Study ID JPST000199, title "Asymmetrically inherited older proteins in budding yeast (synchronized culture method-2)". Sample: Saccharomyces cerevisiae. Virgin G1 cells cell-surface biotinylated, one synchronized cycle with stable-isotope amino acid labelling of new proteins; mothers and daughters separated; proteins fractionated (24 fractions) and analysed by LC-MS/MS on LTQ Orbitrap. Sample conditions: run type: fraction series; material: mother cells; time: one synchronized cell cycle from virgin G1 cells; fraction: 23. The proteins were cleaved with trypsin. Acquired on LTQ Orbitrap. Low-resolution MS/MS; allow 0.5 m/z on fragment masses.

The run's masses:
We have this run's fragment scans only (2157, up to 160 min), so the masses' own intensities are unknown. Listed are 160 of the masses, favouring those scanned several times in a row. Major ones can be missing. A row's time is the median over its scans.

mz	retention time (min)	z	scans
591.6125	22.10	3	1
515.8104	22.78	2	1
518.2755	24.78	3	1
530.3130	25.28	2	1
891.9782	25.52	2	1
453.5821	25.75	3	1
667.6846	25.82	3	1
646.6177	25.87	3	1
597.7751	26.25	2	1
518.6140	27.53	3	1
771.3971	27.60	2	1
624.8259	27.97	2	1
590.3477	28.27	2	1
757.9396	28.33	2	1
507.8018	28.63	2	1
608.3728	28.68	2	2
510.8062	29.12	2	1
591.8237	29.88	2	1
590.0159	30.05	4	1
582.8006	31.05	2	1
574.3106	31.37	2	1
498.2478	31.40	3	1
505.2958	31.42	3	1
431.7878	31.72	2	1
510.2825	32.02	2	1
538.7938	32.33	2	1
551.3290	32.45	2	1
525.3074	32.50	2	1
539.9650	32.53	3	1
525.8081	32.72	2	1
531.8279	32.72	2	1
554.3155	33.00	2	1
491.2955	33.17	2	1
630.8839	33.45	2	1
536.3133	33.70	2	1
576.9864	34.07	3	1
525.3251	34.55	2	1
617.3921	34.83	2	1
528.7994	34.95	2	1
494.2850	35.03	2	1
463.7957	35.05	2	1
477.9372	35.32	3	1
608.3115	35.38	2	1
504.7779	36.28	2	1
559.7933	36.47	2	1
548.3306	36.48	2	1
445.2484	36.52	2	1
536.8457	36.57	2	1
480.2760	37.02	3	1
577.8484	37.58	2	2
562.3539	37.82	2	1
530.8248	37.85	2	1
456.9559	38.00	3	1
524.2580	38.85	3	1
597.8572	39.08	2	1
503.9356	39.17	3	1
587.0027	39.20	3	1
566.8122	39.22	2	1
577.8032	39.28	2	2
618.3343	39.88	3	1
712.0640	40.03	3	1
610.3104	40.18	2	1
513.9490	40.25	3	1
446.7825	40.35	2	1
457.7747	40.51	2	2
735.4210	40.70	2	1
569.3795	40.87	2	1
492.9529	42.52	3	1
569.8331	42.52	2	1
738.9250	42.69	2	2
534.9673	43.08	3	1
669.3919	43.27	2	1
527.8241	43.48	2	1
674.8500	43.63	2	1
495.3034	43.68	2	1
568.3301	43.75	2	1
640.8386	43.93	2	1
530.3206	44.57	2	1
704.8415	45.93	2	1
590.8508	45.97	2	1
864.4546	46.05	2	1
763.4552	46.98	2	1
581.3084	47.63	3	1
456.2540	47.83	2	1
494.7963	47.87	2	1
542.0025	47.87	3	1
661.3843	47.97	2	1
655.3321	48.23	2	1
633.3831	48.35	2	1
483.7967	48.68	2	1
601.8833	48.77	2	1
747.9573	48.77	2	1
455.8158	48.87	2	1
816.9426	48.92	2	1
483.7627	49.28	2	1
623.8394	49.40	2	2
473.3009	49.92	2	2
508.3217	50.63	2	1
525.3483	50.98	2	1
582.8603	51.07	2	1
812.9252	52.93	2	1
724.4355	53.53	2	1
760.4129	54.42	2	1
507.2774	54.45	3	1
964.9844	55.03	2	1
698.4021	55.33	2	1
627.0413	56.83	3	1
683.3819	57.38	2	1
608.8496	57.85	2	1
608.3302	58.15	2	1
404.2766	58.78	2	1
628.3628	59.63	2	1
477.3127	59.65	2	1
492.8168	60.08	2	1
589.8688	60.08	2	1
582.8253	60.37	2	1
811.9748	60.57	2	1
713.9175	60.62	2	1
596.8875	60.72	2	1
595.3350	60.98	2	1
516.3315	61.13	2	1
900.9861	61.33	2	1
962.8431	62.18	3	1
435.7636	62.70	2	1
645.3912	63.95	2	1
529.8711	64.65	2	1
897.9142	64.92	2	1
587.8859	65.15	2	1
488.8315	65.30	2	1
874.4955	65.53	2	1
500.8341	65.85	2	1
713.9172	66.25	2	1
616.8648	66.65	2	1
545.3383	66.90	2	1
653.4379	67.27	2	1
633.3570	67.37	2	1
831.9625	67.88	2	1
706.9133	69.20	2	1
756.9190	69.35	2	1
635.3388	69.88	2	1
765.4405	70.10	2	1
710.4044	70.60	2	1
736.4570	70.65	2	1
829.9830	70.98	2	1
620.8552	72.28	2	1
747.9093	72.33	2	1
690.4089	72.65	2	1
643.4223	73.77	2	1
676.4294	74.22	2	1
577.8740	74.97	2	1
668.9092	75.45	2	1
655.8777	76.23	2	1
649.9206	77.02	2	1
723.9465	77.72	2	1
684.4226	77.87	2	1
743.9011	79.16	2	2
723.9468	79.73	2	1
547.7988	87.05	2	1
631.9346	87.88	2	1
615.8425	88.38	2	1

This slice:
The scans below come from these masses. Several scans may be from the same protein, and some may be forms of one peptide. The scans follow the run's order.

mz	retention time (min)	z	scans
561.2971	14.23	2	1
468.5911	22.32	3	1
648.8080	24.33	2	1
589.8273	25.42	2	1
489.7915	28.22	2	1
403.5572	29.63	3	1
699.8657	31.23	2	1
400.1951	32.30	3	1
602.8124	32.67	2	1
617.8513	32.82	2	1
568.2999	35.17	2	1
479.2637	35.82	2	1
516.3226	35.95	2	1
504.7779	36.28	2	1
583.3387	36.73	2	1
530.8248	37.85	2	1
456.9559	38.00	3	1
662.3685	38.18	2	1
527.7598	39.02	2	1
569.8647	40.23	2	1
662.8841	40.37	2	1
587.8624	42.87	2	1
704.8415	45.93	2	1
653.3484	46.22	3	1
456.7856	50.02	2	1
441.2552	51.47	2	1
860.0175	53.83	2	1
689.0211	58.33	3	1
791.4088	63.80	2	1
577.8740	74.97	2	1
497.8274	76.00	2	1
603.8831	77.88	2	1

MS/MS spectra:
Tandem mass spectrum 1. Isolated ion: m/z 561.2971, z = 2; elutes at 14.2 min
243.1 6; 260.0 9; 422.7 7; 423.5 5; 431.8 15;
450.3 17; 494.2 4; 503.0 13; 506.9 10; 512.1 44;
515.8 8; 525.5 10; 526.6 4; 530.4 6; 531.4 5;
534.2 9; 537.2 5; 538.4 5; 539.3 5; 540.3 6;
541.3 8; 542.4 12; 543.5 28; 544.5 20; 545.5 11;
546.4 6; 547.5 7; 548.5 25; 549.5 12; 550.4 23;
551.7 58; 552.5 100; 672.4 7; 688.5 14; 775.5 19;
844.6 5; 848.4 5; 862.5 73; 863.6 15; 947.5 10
Call: VC[+57.0215]SSHTGLVR[+6.0201] (very high)
From: Small ribosomal subunit protein uS14B (RPS29B, P41058)
Identified fragments:
  450.3 y4
  688.5 y6
  775.5 y7
  862.5 y8
  431.8 y8 2+
  512.1 y9 2+
  260.0 b2
  672.4 b6
  844.6 y8-H2O
  503.0 y9-H2O 2+
  243.1 b2-NH3
  552.5 parent-H2O 2+
  863.6 y8 13C

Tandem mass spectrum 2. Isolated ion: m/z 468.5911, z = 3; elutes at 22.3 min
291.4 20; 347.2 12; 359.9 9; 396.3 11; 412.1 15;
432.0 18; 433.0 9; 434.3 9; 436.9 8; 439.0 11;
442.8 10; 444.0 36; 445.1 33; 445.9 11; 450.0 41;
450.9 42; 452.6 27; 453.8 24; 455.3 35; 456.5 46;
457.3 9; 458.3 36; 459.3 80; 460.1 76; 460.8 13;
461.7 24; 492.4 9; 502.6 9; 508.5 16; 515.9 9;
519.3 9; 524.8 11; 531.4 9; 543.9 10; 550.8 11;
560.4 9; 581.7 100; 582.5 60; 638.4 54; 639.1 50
Call: KIFEAPHPHATR (very high)
From: NAD-dependent malic enzyme, mitochondrial (MAE1, P36013)
Identified fragments:
  347.2 y3
  359.9 y6 2+
  444.0 y8 2+
  508.5 y9 2+
  581.7 y10 2+
  638.4 y11 2+
  412.1 b7 2+
  460.8 b8 2+

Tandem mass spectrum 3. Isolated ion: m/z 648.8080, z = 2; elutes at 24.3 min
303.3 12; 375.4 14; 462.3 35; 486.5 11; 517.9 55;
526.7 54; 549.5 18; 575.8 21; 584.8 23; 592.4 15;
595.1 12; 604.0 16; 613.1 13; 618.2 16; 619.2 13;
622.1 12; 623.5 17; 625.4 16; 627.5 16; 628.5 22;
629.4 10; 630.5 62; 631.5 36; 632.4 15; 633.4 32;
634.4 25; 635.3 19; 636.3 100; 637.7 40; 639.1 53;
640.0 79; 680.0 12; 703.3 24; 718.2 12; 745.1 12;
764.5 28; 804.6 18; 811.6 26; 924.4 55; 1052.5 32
Call: IMQC[+57.0215]QSSSSIR (very high)
From: Vacuolar import and degradation protein 22 (VID22, Q05934)
Identified fragments:
  375.4 y3
  462.3 y4
  549.5 y5
  636.3 y6
  764.5 y7
  924.4 y8
  1052.5 y9
  526.7 y9 2+
  592.4 y10 2+
  640.0 parent-H2O 2+

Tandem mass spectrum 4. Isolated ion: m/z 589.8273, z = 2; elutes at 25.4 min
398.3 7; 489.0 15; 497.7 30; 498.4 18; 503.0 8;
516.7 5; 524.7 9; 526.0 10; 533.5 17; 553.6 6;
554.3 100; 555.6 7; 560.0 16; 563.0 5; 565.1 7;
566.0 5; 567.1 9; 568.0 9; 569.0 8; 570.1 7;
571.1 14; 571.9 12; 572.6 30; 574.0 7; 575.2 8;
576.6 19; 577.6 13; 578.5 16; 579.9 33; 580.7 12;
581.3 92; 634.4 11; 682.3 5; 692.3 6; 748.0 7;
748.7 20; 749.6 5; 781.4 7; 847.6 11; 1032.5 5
Call: IAFVNHVGGHK (very high)
From: Actin patches distal protein 1 (APD1, P38281)
Identified fragments:
  398.3 y4
  497.7 y5
  634.4 y6
  748.7 y7
  847.6 y8
  533.5 y10 2+
  1032.5 b10
  749.6 y7 13C

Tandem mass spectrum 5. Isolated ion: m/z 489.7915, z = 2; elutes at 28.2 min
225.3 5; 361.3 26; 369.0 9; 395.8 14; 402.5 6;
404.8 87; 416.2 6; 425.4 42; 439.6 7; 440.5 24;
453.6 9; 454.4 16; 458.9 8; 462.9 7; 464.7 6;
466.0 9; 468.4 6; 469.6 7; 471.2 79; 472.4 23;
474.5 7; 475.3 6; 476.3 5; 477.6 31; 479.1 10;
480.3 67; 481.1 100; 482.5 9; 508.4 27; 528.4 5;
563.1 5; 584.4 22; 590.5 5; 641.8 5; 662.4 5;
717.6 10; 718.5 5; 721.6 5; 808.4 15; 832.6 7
Call: VASHIPNLK (very high)
From: Protein translocation protein SEC63 (SEC63, P14906)
Identified fragments:
  471.2 y4
  584.4 y5
  721.6 y6
  361.3 y6 2+
  808.4 y7
  404.8 y7 2+
  440.5 y8 2+
  508.4 b5
  832.6 b8
  454.4 y4-NH3
  395.8 y7-H2O 2+
  481.1 parent-H2O 2+
  472.4 y4 13C

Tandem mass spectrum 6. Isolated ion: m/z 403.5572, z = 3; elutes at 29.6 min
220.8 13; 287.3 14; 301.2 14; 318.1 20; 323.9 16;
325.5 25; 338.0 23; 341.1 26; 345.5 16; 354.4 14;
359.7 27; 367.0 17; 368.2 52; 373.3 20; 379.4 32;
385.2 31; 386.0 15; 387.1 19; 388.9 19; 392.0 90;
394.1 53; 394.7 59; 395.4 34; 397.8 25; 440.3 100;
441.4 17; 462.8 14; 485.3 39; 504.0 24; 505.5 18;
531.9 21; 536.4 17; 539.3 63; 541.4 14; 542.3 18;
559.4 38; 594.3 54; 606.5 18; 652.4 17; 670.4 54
Call: HSIFGQVVHGK (very high)
From: Peptidyl-prolyl cis-trans isomerase CYP7 (CPR7, P47103)
Identified fragments:
  341.1 y3
  440.3 y4
  220.8 y4 2+
  539.3 y5
  536.4 y10 2+
  338.0 b3
  485.3 b4
  542.3 b5
  670.4 b6
  385.2 b7 2+
  531.9 b10 2+
  397.8 parent-H2O 3+
  441.4 y4 13C

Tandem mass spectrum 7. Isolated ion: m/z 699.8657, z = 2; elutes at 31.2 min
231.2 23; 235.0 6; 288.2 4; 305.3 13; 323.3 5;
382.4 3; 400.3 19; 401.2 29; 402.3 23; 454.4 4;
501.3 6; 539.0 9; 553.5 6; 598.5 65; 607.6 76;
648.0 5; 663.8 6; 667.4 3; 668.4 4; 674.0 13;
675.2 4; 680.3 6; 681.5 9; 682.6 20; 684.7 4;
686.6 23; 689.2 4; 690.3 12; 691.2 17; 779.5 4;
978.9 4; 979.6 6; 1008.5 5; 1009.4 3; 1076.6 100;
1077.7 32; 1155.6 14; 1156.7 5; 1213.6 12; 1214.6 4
Call: GKHPSIVC[+57.0215]EFPK (very high)
From: Elongator complex protein 1 (IKI3, Q06706)
Identified fragments:
  680.3 y5
  779.5 y6
  979.6 y8
  1076.6 y9
  539.0 y9 2+
  1213.6 y10
  607.6 y10 2+
  323.3 b3
  1008.5 b9
  1155.6 b10
  598.5 y10-H2O 2+
  305.3 b3-H2O
  691.2 parent-H2O 2+
  1009.4 b9 13C
  1077.7 y9 13C
  1156.7 b10 13C
  1214.6 y10 13C

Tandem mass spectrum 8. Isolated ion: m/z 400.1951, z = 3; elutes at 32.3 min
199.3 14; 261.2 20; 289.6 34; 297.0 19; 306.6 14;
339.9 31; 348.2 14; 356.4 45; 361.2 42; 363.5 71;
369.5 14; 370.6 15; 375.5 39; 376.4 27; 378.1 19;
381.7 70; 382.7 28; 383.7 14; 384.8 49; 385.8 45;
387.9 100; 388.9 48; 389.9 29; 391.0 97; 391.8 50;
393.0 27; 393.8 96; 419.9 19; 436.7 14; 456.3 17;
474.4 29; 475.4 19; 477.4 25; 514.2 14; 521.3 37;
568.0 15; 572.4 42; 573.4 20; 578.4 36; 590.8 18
Call: KPTFFGC[+57.0215]DAR (very high)
From: Lysophospholipase 1 (PLB1, P39105)
Identified fragments:
  361.2 y3
  521.3 y4
  261.2 y4 2+
  578.4 y5
  289.6 y5 2+
  363.5 y6 2+
  436.7 y7 2+
  474.4 b4
  339.9 b6 2+
  419.9 b7 2+
  477.4 b8 2+
  456.3 b4-H2O

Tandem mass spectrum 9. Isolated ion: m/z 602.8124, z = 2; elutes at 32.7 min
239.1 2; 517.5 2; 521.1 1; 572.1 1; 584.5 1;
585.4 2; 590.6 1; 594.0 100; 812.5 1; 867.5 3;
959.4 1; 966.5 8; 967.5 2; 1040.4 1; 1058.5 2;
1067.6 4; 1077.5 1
Call: HTVSC[+57.0215]NIFVK (very high)
From: Nuclear polyadenylated RNA-binding protein 3 (NAB3, P38996)
Identified fragments:
  867.5 y7
  966.5 y8
  1067.6 y9
  239.1 b2
  585.4 b5
  959.4 b8
  1058.5 b9
  594.0 parent-H2O 2+
  967.5 y8 13C

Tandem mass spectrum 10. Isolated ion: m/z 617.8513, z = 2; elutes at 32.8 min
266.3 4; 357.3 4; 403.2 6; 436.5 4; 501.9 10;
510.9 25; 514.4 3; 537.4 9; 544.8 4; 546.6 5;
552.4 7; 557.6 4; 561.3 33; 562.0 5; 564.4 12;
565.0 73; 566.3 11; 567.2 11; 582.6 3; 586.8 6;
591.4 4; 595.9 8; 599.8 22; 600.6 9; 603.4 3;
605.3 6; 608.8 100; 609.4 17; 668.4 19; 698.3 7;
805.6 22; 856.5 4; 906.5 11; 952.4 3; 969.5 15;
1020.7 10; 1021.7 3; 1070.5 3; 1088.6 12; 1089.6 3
Call: ITNTHMTGILK[+6.0201] (very high)
From: Transcription initiation factor IIE subunit beta (TFA2, P36145)
Identified fragments:
  266.3 y2
  436.5 y4
  537.4 y5
  668.4 y6
  805.6 y7
  403.2 y7 2+
  906.5 y8
  1020.7 y9
  510.9 y9 2+
  561.3 y10 2+
  567.2 b5
  698.3 b6
  856.5 b8
  969.5 b9
  501.9 y9-H2O 2+
  952.4 b9-NH3
  608.8 parent-H2O 2+
  1021.7 y9 13C

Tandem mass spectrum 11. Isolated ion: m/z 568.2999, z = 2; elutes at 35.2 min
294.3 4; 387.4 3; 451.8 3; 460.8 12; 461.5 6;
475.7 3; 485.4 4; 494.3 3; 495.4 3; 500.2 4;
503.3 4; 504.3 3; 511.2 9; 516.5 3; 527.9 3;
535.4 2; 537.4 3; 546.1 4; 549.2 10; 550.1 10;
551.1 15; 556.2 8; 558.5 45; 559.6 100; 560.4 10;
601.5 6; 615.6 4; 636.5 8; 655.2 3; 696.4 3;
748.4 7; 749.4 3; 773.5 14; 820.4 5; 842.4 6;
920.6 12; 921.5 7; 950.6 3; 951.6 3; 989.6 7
Call: NTFHTQIFK (very high)
From: NAD-specific glutamate dehydrogenase (GDH2, P33327)
Identified fragments:
  294.3 y2
  535.4 y4
  636.5 y5
  773.5 y6
  387.4 y6 2+
  920.6 y7
  460.8 y7 2+
  511.2 y8 2+
  500.2 b4
  601.5 b5
  842.4 b7
  989.6 b8
  559.6 parent-H2O 2+
  921.5 y7 13C

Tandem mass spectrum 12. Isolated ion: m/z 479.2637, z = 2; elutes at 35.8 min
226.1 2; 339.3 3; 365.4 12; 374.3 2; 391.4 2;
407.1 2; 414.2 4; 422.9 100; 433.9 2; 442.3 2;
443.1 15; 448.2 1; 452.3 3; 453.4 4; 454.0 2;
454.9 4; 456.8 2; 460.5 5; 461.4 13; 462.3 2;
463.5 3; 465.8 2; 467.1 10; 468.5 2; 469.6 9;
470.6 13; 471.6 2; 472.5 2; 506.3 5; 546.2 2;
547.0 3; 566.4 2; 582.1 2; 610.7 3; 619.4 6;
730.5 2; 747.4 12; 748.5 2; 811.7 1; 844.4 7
Call: IPQINMNK (very high)
From: LAS seventeen-binding protein 5 (LSB5, P25369)
Identified fragments:
  506.3 y4
  619.4 y5
  747.4 y6
  844.4 y7
  422.9 y7 2+
  339.3 b3
  452.3 b4
  470.6 parent-H2O 2+
  748.5 y6 13C

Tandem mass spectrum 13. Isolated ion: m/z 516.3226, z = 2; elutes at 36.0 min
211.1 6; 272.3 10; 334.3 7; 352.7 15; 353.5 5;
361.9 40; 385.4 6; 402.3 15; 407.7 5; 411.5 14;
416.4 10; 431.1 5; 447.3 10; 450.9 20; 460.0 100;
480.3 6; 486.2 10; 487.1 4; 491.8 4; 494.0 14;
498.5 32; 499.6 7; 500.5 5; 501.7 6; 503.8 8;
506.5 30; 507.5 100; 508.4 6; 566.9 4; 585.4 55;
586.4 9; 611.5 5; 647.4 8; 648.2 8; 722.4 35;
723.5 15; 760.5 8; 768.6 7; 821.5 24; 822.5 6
Call: IPVHSIIPR (very high)
From: Ubiquitin carboxyl-terminal hydrolase 3 (UBP3, Q01477)
Identified fragments:
  272.3 y2
  385.4 y3
  498.5 y4
  585.4 y5
  722.4 y6
  361.9 y6 2+
  821.5 y7
  411.5 y7 2+
  460.0 y8 2+
  211.1 b2
  447.3 b4
  647.4 b6
  760.5 b7
  480.3 y4-H2O
  402.3 y7-H2O 2+
  450.9 y8-H2O 2+
  507.5 parent-H2O 2+
  499.6 y4 13C
  586.4 y5 13C
  723.5 y6 13C
  822.5 y7 13C

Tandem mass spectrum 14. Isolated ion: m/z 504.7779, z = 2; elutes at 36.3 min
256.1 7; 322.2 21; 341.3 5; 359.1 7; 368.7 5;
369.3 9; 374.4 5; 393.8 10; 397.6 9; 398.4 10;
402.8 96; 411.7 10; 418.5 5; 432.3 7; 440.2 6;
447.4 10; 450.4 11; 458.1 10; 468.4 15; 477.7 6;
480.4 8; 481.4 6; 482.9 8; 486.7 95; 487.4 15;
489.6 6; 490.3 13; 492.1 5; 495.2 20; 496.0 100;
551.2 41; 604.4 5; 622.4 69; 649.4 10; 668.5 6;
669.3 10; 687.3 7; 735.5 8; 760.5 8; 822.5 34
Call: VSSIATQFR (very high)
From: tRNA (guanine(37)-N(1))-methyltransferase (TRM5, P38793)
Identified fragments:
  322.2 y2
  450.4 y3
  551.2 y4
  622.4 y5
  735.5 y6
  822.5 y7
  458.1 b5
  687.3 b7
  432.3 y3-H2O
  604.4 y5-H2O
  256.1 b3-H2O
  369.3 b4-H2O
  440.2 b5-H2O
  669.3 b7-H2O
  496.0 parent-H2O 2+

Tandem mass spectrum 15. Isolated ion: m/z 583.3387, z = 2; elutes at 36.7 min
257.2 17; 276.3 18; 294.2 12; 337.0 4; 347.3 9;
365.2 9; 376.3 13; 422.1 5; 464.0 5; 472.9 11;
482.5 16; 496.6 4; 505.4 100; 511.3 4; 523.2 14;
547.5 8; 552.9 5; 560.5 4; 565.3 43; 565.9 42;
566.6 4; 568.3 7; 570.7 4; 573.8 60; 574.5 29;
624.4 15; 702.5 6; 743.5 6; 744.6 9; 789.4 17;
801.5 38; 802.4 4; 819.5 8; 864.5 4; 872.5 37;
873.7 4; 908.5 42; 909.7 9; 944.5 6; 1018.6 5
Call: GVHAGGNLISLK (very high)
From: tRNA pseudouridine synthase 1 (PUS1, Q12211)
Identified fragments:
  347.3 y3
  744.6 y7
  801.5 y8
  872.5 y9
  505.4 y10 2+
  294.2 b3
  365.2 b4
  422.1 b5
  819.5 b9
  276.3 b3-H2O
  873.7 y9 13C

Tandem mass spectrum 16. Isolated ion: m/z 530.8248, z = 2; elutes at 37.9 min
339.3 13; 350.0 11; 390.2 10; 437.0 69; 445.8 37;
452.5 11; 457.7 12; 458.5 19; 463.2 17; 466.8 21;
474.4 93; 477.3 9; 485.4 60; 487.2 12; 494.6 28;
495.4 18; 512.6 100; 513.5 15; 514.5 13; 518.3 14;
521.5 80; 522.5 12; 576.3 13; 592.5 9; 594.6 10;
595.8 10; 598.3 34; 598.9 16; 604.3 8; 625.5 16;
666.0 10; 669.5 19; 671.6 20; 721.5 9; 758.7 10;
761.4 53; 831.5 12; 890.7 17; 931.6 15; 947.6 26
Call: IGEYLPLKK (very high)
From: ATP-dependent RNA helicase DBP9 (DBP9, Q06218)
Identified fragments:
  485.4 y4
  598.3 y5
  761.4 y6
  445.8 y7 2+
  947.6 y8
  474.4 y8 2+
  463.2 b4
  576.3 b5
  521.5 parent-H2O 2+

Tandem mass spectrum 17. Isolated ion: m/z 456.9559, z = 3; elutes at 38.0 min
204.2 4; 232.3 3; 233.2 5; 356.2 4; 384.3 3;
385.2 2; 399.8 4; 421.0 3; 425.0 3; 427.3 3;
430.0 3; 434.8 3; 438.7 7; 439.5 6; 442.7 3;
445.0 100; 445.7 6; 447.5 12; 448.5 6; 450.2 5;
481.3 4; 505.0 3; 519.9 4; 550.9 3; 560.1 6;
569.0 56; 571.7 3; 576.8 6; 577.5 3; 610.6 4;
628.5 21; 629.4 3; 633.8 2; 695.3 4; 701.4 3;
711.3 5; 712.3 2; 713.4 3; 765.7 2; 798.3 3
Call: ILK[+6.0201]PISTENLTK[+6.0201] (very high)
From: 1-acyl-sn-glycerol-3-phosphate acyltransferase (SLC1, P33333)
Identified fragments:
  481.3 y4
  711.3 y6
  356.2 y6 2+
  798.3 y7
  399.8 y7 2+
  505.0 y9 2+
  628.5 y11 2+
  445.0 b8 2+
  447.5 y8-H2O 2+
  712.3 y6 13C

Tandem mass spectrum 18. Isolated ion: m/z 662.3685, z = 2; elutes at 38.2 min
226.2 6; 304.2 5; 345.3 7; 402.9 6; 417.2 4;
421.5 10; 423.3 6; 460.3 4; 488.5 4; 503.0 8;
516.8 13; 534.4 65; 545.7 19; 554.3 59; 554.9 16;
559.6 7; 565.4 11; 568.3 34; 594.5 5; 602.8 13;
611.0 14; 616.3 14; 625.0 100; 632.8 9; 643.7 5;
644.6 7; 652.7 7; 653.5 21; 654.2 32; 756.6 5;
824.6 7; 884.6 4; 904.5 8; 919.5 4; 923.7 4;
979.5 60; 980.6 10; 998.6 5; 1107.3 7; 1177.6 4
Call: LPK[+6.0201]PAGWQNHIG (moderate)
From: Alpha-1,2 mannosyltransferase KTR1 (KTR1, P27810), if the peptide is right
Identified fragments:
  568.3 y5
  979.5 y9
  345.3 b3
  756.6 b7
  884.6 b8
  998.6 b9
  625.0 b11 2+
  423.3 y4-NH3
  653.5 parent-H2O 2+

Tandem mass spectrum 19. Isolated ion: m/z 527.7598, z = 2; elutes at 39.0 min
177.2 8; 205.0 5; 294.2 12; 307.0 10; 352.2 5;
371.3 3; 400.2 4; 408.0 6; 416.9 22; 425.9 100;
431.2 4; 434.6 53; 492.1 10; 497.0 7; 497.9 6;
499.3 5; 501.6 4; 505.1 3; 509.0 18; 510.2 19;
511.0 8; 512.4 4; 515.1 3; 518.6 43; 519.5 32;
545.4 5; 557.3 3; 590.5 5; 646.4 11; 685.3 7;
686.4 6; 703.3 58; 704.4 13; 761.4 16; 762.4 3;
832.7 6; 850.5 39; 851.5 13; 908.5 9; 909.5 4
Call: GFFGTNHFK (very high)
From: Uracil-DNA glycosylase (UNG1, P12887)
Identified fragments:
  294.2 y2
  431.2 y3
  545.4 y4
  646.4 y5
  703.3 y6
  850.5 y7
  425.9 y7 2+
  499.3 y8 2+
  352.2 b3
  510.2 b5
  761.4 b7
  908.5 b8
  685.3 y6-H2O
  416.9 y7-H2O 2+
  177.2 a2
  518.6 parent-H2O 2+
  704.4 y6 13C
  762.4 b7 13C
  851.5 y7 13C
  909.5 b8 13C

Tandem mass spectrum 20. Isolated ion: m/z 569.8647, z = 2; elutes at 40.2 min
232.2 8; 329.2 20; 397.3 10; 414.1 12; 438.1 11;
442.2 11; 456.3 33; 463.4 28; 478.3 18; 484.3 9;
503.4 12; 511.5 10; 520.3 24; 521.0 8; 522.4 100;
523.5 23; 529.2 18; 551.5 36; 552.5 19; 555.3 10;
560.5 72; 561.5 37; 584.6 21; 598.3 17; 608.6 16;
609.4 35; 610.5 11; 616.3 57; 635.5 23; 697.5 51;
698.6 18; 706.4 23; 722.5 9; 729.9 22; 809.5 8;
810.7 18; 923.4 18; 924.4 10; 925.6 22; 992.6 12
Call: VNDIIKPLVK (very high)
From: RNA polymerase II-associated protein 1 (PAF1, P38351)
Identified fragments:
  456.3 y4
  584.6 y5
  697.5 y6
  810.7 y7
  925.6 y8
  463.4 y8 2+
  520.3 y9 2+
  329.2 b3
  442.2 b4
  555.3 b5
  992.6 b9
  560.5 parent-H2O 2+
  698.6 y6 13C

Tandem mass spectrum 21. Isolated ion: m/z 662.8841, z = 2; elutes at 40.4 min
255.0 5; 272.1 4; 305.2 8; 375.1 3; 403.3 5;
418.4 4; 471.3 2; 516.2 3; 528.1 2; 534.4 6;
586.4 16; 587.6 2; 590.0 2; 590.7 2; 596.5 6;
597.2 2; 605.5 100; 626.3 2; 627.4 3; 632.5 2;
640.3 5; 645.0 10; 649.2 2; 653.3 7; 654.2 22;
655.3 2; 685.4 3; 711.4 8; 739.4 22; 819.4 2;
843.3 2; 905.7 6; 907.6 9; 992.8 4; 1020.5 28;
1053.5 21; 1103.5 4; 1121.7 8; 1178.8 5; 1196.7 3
Call: DRPIASVPAITGK (very high)
From: Serine/threonine-protein phosphatase 2B catalytic subunit A1 (CNA1, P23287)
Identified fragments:
  305.2 y3
  418.4 y4
  586.4 y6
  685.4 y7
  1053.5 y11
  605.5 y12 2+
  272.1 b2
  640.3 b6
  739.4 b7
  907.6 b9
  1020.5 b10
  1121.7 b11
  1178.8 b12
  471.3 y5-H2O
  255.0 b2-NH3
  819.4 b8-NH3
  1103.5 b11-H2O
  711.4 a7
  654.2 parent-H2O 2+
  587.6 y6 13C

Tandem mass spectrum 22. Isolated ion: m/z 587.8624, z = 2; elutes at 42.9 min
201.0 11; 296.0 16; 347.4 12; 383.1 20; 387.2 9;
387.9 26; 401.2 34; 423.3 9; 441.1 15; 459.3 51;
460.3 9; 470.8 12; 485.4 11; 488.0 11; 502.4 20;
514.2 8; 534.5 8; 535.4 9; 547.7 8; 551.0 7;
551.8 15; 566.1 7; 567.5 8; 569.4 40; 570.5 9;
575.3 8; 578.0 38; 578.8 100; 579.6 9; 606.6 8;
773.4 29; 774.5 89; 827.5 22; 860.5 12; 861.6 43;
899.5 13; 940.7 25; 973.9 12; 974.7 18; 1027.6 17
Call: VTISPAAPTALK[+6.0201] (moderate)
From: U3 small nucleolar RNA-associated protein 10 (UTP10, P42945), if the peptide is right
Identified fragments:
  535.4 y5
  606.6 y6
  774.5 y8
  387.9 y8 2+
  861.6 y9
  974.7 y10
  488.0 y10 2+
  201.0 b2
  401.2 b4
  569.4 b6
  296.0 b3-H2O
  383.1 b4-H2O
  578.8 parent-H2O 2+
  570.5 b6 13C

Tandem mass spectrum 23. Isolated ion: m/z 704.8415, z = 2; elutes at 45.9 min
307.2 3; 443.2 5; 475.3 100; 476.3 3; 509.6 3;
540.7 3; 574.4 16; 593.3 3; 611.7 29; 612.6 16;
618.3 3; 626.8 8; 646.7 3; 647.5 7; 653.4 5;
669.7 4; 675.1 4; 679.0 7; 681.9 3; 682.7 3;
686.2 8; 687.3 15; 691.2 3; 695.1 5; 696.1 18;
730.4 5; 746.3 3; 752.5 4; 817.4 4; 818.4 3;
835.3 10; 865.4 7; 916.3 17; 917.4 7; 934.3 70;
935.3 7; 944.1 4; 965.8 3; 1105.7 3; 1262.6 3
Call: GVFSC[+57.0215]QGVVPAC[+57.0215]K (very high)
From: Urea amidolyase (DUR1,2, P32528)
Identified fragments:
  307.2 y2
  475.3 y4
  574.4 y5
  730.4 y7
  626.8 y11 2+
  835.3 b8
  934.3 b9
  1262.6 b12
  817.4 b8-H2O
  916.3 b9-H2O
  696.1 parent-H2O 2+
  476.3 y4 13C
  935.3 b9 13C

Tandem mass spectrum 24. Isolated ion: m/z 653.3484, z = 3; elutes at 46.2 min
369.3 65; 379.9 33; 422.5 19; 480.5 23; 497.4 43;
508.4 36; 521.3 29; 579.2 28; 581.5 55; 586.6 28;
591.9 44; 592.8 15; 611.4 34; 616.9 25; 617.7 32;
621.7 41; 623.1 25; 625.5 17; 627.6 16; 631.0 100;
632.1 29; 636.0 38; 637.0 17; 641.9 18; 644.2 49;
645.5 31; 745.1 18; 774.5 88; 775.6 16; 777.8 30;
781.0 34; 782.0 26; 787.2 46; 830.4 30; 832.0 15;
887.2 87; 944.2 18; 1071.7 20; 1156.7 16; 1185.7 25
Call: ANPDRFEIGAIYNKPPR (very high)
From: DNA primase small subunit (PRI1, P10363)
Identified fragments:
  369.3 y3
  497.4 y4
  611.4 y5
  774.5 y6
  508.4 y9 2+
  781.0 y13 2+
  521.3 y13 3+
  887.2 y15 2+
  591.9 y15 3+
  944.2 y16 2+
  830.4 b7
  1071.7 b10
  775.6 y6 13C

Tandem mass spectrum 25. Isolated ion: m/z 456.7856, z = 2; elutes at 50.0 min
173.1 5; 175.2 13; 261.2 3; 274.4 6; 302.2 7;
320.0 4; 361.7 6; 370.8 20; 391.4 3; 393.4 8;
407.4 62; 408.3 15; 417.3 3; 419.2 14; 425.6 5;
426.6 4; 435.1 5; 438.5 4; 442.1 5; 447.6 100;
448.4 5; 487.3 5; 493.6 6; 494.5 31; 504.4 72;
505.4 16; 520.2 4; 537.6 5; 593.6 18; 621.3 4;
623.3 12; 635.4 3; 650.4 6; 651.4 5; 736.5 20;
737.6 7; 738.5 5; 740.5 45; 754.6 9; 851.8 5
Call: ATFVTLVR[+6.0201] (very high)
From: Alpha-1,2 mannosyltransferase KTR1 (KTR1, P27810)
Identified fragments:
  393.4 y3
  494.5 y4
  593.6 y5
  740.5 y6
  370.8 y6 2+
  173.1 b2
  419.2 b4
  520.2 b5
  302.2 b3-H2O
  391.4 a4
  447.6 parent-H2O 2+

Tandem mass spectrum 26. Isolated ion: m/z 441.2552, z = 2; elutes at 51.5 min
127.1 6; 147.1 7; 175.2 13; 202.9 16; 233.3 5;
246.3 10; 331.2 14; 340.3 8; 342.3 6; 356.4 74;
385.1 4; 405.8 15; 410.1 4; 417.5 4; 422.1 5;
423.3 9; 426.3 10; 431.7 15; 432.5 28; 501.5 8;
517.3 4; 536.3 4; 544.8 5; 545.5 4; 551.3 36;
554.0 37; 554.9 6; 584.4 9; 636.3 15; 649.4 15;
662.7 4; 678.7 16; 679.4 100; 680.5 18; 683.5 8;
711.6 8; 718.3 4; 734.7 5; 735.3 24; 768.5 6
Call: AMQWLVK[+6.0201] (high)
From: Metacaspase-1 (MCA1, Q08601)
Identified fragments:
  551.3 y4
  679.4 y5
  340.3 y5 2+
  405.8 y6 2+
  202.9 b2
  331.2 b3
  517.3 b4
  175.2 a2
  432.5 parent-H2O 2+
  680.5 y5 13C

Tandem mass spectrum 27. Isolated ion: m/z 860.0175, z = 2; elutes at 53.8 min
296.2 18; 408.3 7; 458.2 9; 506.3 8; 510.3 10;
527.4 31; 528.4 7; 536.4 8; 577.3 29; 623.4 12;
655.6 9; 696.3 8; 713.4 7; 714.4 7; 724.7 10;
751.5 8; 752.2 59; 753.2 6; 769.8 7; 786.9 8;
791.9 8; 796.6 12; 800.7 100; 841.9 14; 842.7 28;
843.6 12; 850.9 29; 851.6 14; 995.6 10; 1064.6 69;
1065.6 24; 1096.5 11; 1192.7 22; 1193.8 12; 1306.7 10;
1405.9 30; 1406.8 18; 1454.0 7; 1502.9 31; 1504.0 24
Call: LPPNVK[+6.0201]PNETPIFLK[+6.0201] (very high)
From: Squalene synthase ERG9 (ERG9, P29704)
Identified fragments:
  623.4 y5
  724.7 y6
  1064.6 y9
  655.6 b6
  752.2 b7
  995.6 b9
  1096.5 b10
  1306.7 b12
  1454.0 b13
  850.9 parent-H2O 2+
  753.2 b7 13C
  1065.6 y9 13C

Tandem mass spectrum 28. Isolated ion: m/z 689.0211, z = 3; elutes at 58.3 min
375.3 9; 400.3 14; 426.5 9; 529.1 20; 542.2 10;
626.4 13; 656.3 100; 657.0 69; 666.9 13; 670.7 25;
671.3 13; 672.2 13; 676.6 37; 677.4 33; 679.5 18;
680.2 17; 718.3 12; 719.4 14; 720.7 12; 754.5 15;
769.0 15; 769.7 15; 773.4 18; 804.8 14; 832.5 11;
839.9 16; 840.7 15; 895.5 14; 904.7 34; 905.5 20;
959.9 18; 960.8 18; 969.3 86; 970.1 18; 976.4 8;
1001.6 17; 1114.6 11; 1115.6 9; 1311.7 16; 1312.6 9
Call: KEEAAPKPPSSAVFSMFGGK (very high)
From: Ran-specific GTPase-activating protein 1 (YRB1, P41920)
Identified fragments:
  773.4 y7
  1311.7 y13
  656.3 y13 2+
  769.0 y15 2+
  804.8 y16 2+
  839.9 y17 2+
  904.7 y18 2+
  969.3 y19 2+
  529.1 b5
  754.5 b7
  426.5 b8 2+
  375.3 b11 3+
  895.5 y18-H2O 2+
  626.4 y6 or b6
  720.7 y14 2+ or b14 2+
  959.9 b19 2+ or y19-H2O 2+
  1312.6 y13 13C

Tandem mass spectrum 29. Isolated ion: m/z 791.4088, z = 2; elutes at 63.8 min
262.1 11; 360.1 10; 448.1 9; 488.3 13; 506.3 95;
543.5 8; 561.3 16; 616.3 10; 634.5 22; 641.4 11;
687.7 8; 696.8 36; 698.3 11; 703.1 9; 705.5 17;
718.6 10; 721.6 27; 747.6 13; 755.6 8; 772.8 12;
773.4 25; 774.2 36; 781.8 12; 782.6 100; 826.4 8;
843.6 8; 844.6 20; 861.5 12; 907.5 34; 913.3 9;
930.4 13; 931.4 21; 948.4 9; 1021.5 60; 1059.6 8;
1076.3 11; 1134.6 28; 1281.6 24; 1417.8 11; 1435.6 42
Call: ATQFLNWSKPFDK (very high)
From: Acetyl-coenzyme A synthetase 1 (ACS1, Q01574)
Identified fragments:
  262.1 y2
  506.3 y4
  634.5 y5
  721.6 y6
  907.5 y7
  1021.5 y8
  1134.6 y9
  1281.6 y10
  641.4 y10 2+
  705.5 y11 2+
  448.1 b4
  561.3 b5
  861.5 b7
  948.4 b8
  1435.6 b12
  718.6 b12 2+
  616.3 y5-H2O
  543.5 b5-H2O
  843.6 b7-H2O
  930.4 b8-H2O
  931.4 b8-NH3
  1059.6 b9-NH3
  1417.8 b12-H2O
  782.6 parent-H2O 2+

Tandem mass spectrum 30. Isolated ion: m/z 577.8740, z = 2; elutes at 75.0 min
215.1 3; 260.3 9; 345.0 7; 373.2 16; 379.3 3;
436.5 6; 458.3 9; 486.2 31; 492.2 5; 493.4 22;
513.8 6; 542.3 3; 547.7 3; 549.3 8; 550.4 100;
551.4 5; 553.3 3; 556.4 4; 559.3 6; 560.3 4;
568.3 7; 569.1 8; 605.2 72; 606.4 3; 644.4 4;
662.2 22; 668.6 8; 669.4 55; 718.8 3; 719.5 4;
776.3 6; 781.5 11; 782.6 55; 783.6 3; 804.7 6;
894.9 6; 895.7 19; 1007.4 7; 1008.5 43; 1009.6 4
Call: ENRIIRLLK (moderate)
From: Trafficking protein particle complex II-specific subunit 130 (TRS130, Q03660), if the peptide is right
Identified fragments:
  260.3 y2
  373.2 y3
  782.6 b6
  895.7 b7
  1008.5 b8
  569.1 parent-H2O 2+
  783.6 b6 13C
  1009.6 b8 13C

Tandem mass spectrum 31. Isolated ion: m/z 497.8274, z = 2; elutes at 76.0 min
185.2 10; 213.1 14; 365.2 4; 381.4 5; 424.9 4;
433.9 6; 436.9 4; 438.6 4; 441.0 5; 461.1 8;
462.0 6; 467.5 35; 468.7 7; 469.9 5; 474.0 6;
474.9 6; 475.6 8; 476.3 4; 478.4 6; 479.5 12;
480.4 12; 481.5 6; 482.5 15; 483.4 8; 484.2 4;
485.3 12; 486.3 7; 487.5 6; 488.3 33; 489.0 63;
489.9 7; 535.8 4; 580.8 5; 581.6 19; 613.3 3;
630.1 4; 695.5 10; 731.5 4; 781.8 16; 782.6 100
Call: not identified

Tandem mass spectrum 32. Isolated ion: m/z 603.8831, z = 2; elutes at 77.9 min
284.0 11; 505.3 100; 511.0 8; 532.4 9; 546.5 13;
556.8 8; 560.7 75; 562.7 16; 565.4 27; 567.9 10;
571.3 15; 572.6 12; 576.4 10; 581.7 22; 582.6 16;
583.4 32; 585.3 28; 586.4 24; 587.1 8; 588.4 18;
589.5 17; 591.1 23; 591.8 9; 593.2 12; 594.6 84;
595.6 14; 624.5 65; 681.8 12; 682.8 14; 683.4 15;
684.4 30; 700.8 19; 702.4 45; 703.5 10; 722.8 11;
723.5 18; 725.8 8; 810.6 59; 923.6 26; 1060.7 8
Call: IAVISVLPNFK[+6.0201] (very high)
From: U3 small nucleolar RNA-associated protein 20 (UTP20, P35194)
Identified fragments:
  624.5 y5
  723.5 y6
  810.6 y7
  923.6 y8
  583.4 b6
  565.4 b6-H2O
  594.6 parent-H2O 2+

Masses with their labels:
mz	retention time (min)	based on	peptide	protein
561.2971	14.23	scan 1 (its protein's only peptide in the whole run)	VC[+57.0215]SSHTGLVR[+6.0201]	RPS29B (rests on one peptide)
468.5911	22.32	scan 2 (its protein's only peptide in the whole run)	KIFEAPHPHATR	MAE1 (rests on one peptide)
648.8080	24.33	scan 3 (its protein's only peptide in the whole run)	IMQC[+57.0215]QSSSSIR	VID22 (rests on one peptide)
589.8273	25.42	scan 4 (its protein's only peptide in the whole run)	IAFVNHVGGHK	APD1 (rests on one peptide)
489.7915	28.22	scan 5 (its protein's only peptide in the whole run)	VASHIPNLK	SEC63 (rests on one peptide)
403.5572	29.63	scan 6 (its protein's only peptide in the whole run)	HSIFGQVVHGK	CPR7 (rests on one peptide)
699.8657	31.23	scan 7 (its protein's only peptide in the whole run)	GKHPSIVC[+57.0215]EFPK	IKI3 (rests on one peptide)
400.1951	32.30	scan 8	KPTFFGC[+57.0215]DAR	PLB1
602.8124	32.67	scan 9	HTVSC[+57.0215]NIFVK	NAB3
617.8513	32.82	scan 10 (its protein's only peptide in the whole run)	ITNTHMTGILK[+6.0201]	TFA2 (rests on one peptide)
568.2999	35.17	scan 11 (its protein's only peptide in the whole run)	NTFHTQIFK	GDH2 (rests on one peptide)
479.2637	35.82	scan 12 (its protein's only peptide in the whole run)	IPQINMNK	LSB5 (rests on one peptide)
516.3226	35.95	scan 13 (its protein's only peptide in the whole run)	IPVHSIIPR	UBP3 (rests on one peptide)
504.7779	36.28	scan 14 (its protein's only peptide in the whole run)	VSSIATQFR	TRM5 (rests on one peptide)
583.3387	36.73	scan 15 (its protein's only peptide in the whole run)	GVHAGGNLISLK	PUS1 (rests on one peptide)
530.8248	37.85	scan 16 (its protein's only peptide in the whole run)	IGEYLPLKK	DBP9 (rests on one peptide)
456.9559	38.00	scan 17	ILK[+6.0201]PISTENLTK[+6.0201]	SLC1
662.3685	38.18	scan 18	LPK[+6.0201]PAGWQNHIG (uncertain)	KTR1, if the peptide is right
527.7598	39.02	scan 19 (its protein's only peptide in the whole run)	GFFGTNHFK	UNG1 (rests on one peptide)
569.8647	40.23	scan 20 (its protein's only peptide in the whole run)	VNDIIKPLVK	PAF1 (rests on one peptide)
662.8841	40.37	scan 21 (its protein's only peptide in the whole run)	DRPIASVPAITGK	CNA1 (rests on one peptide)
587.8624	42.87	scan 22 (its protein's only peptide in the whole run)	VTISPAAPTALK[+6.0201] (uncertain)	UTP10, if the peptide is right (rests on one peptide)
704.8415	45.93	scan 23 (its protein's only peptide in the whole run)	GVFSC[+57.0215]QGVVPAC[+57.0215]K	DUR1,2 (rests on one peptide)
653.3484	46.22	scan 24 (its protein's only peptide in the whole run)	ANPDRFEIGAIYNKPPR	PRI1 (rests on one peptide)
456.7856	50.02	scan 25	ATFVTLVR[+6.0201]	KTR1
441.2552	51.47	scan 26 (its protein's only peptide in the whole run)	AMQWLVK[+6.0201]	MCA1 (rests on one peptide)
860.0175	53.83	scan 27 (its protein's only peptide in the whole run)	LPPNVK[+6.0201]PNETPIFLK[+6.0201]	ERG9 (rests on one peptide)
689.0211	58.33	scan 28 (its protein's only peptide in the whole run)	KEEAAPKPPSSAVFSMFGGK	YRB1 (rests on one peptide)
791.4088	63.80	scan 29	ATQFLNWSKPFDK	ACS1
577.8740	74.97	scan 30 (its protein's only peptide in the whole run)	ENRIIRLLK (uncertain)	TRS130, if the peptide is right (rests on one peptide)
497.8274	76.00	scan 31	unlabelled	-
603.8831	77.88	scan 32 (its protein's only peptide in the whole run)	IAVISVLPNFK[+6.0201]	UTP20 (rests on one peptide)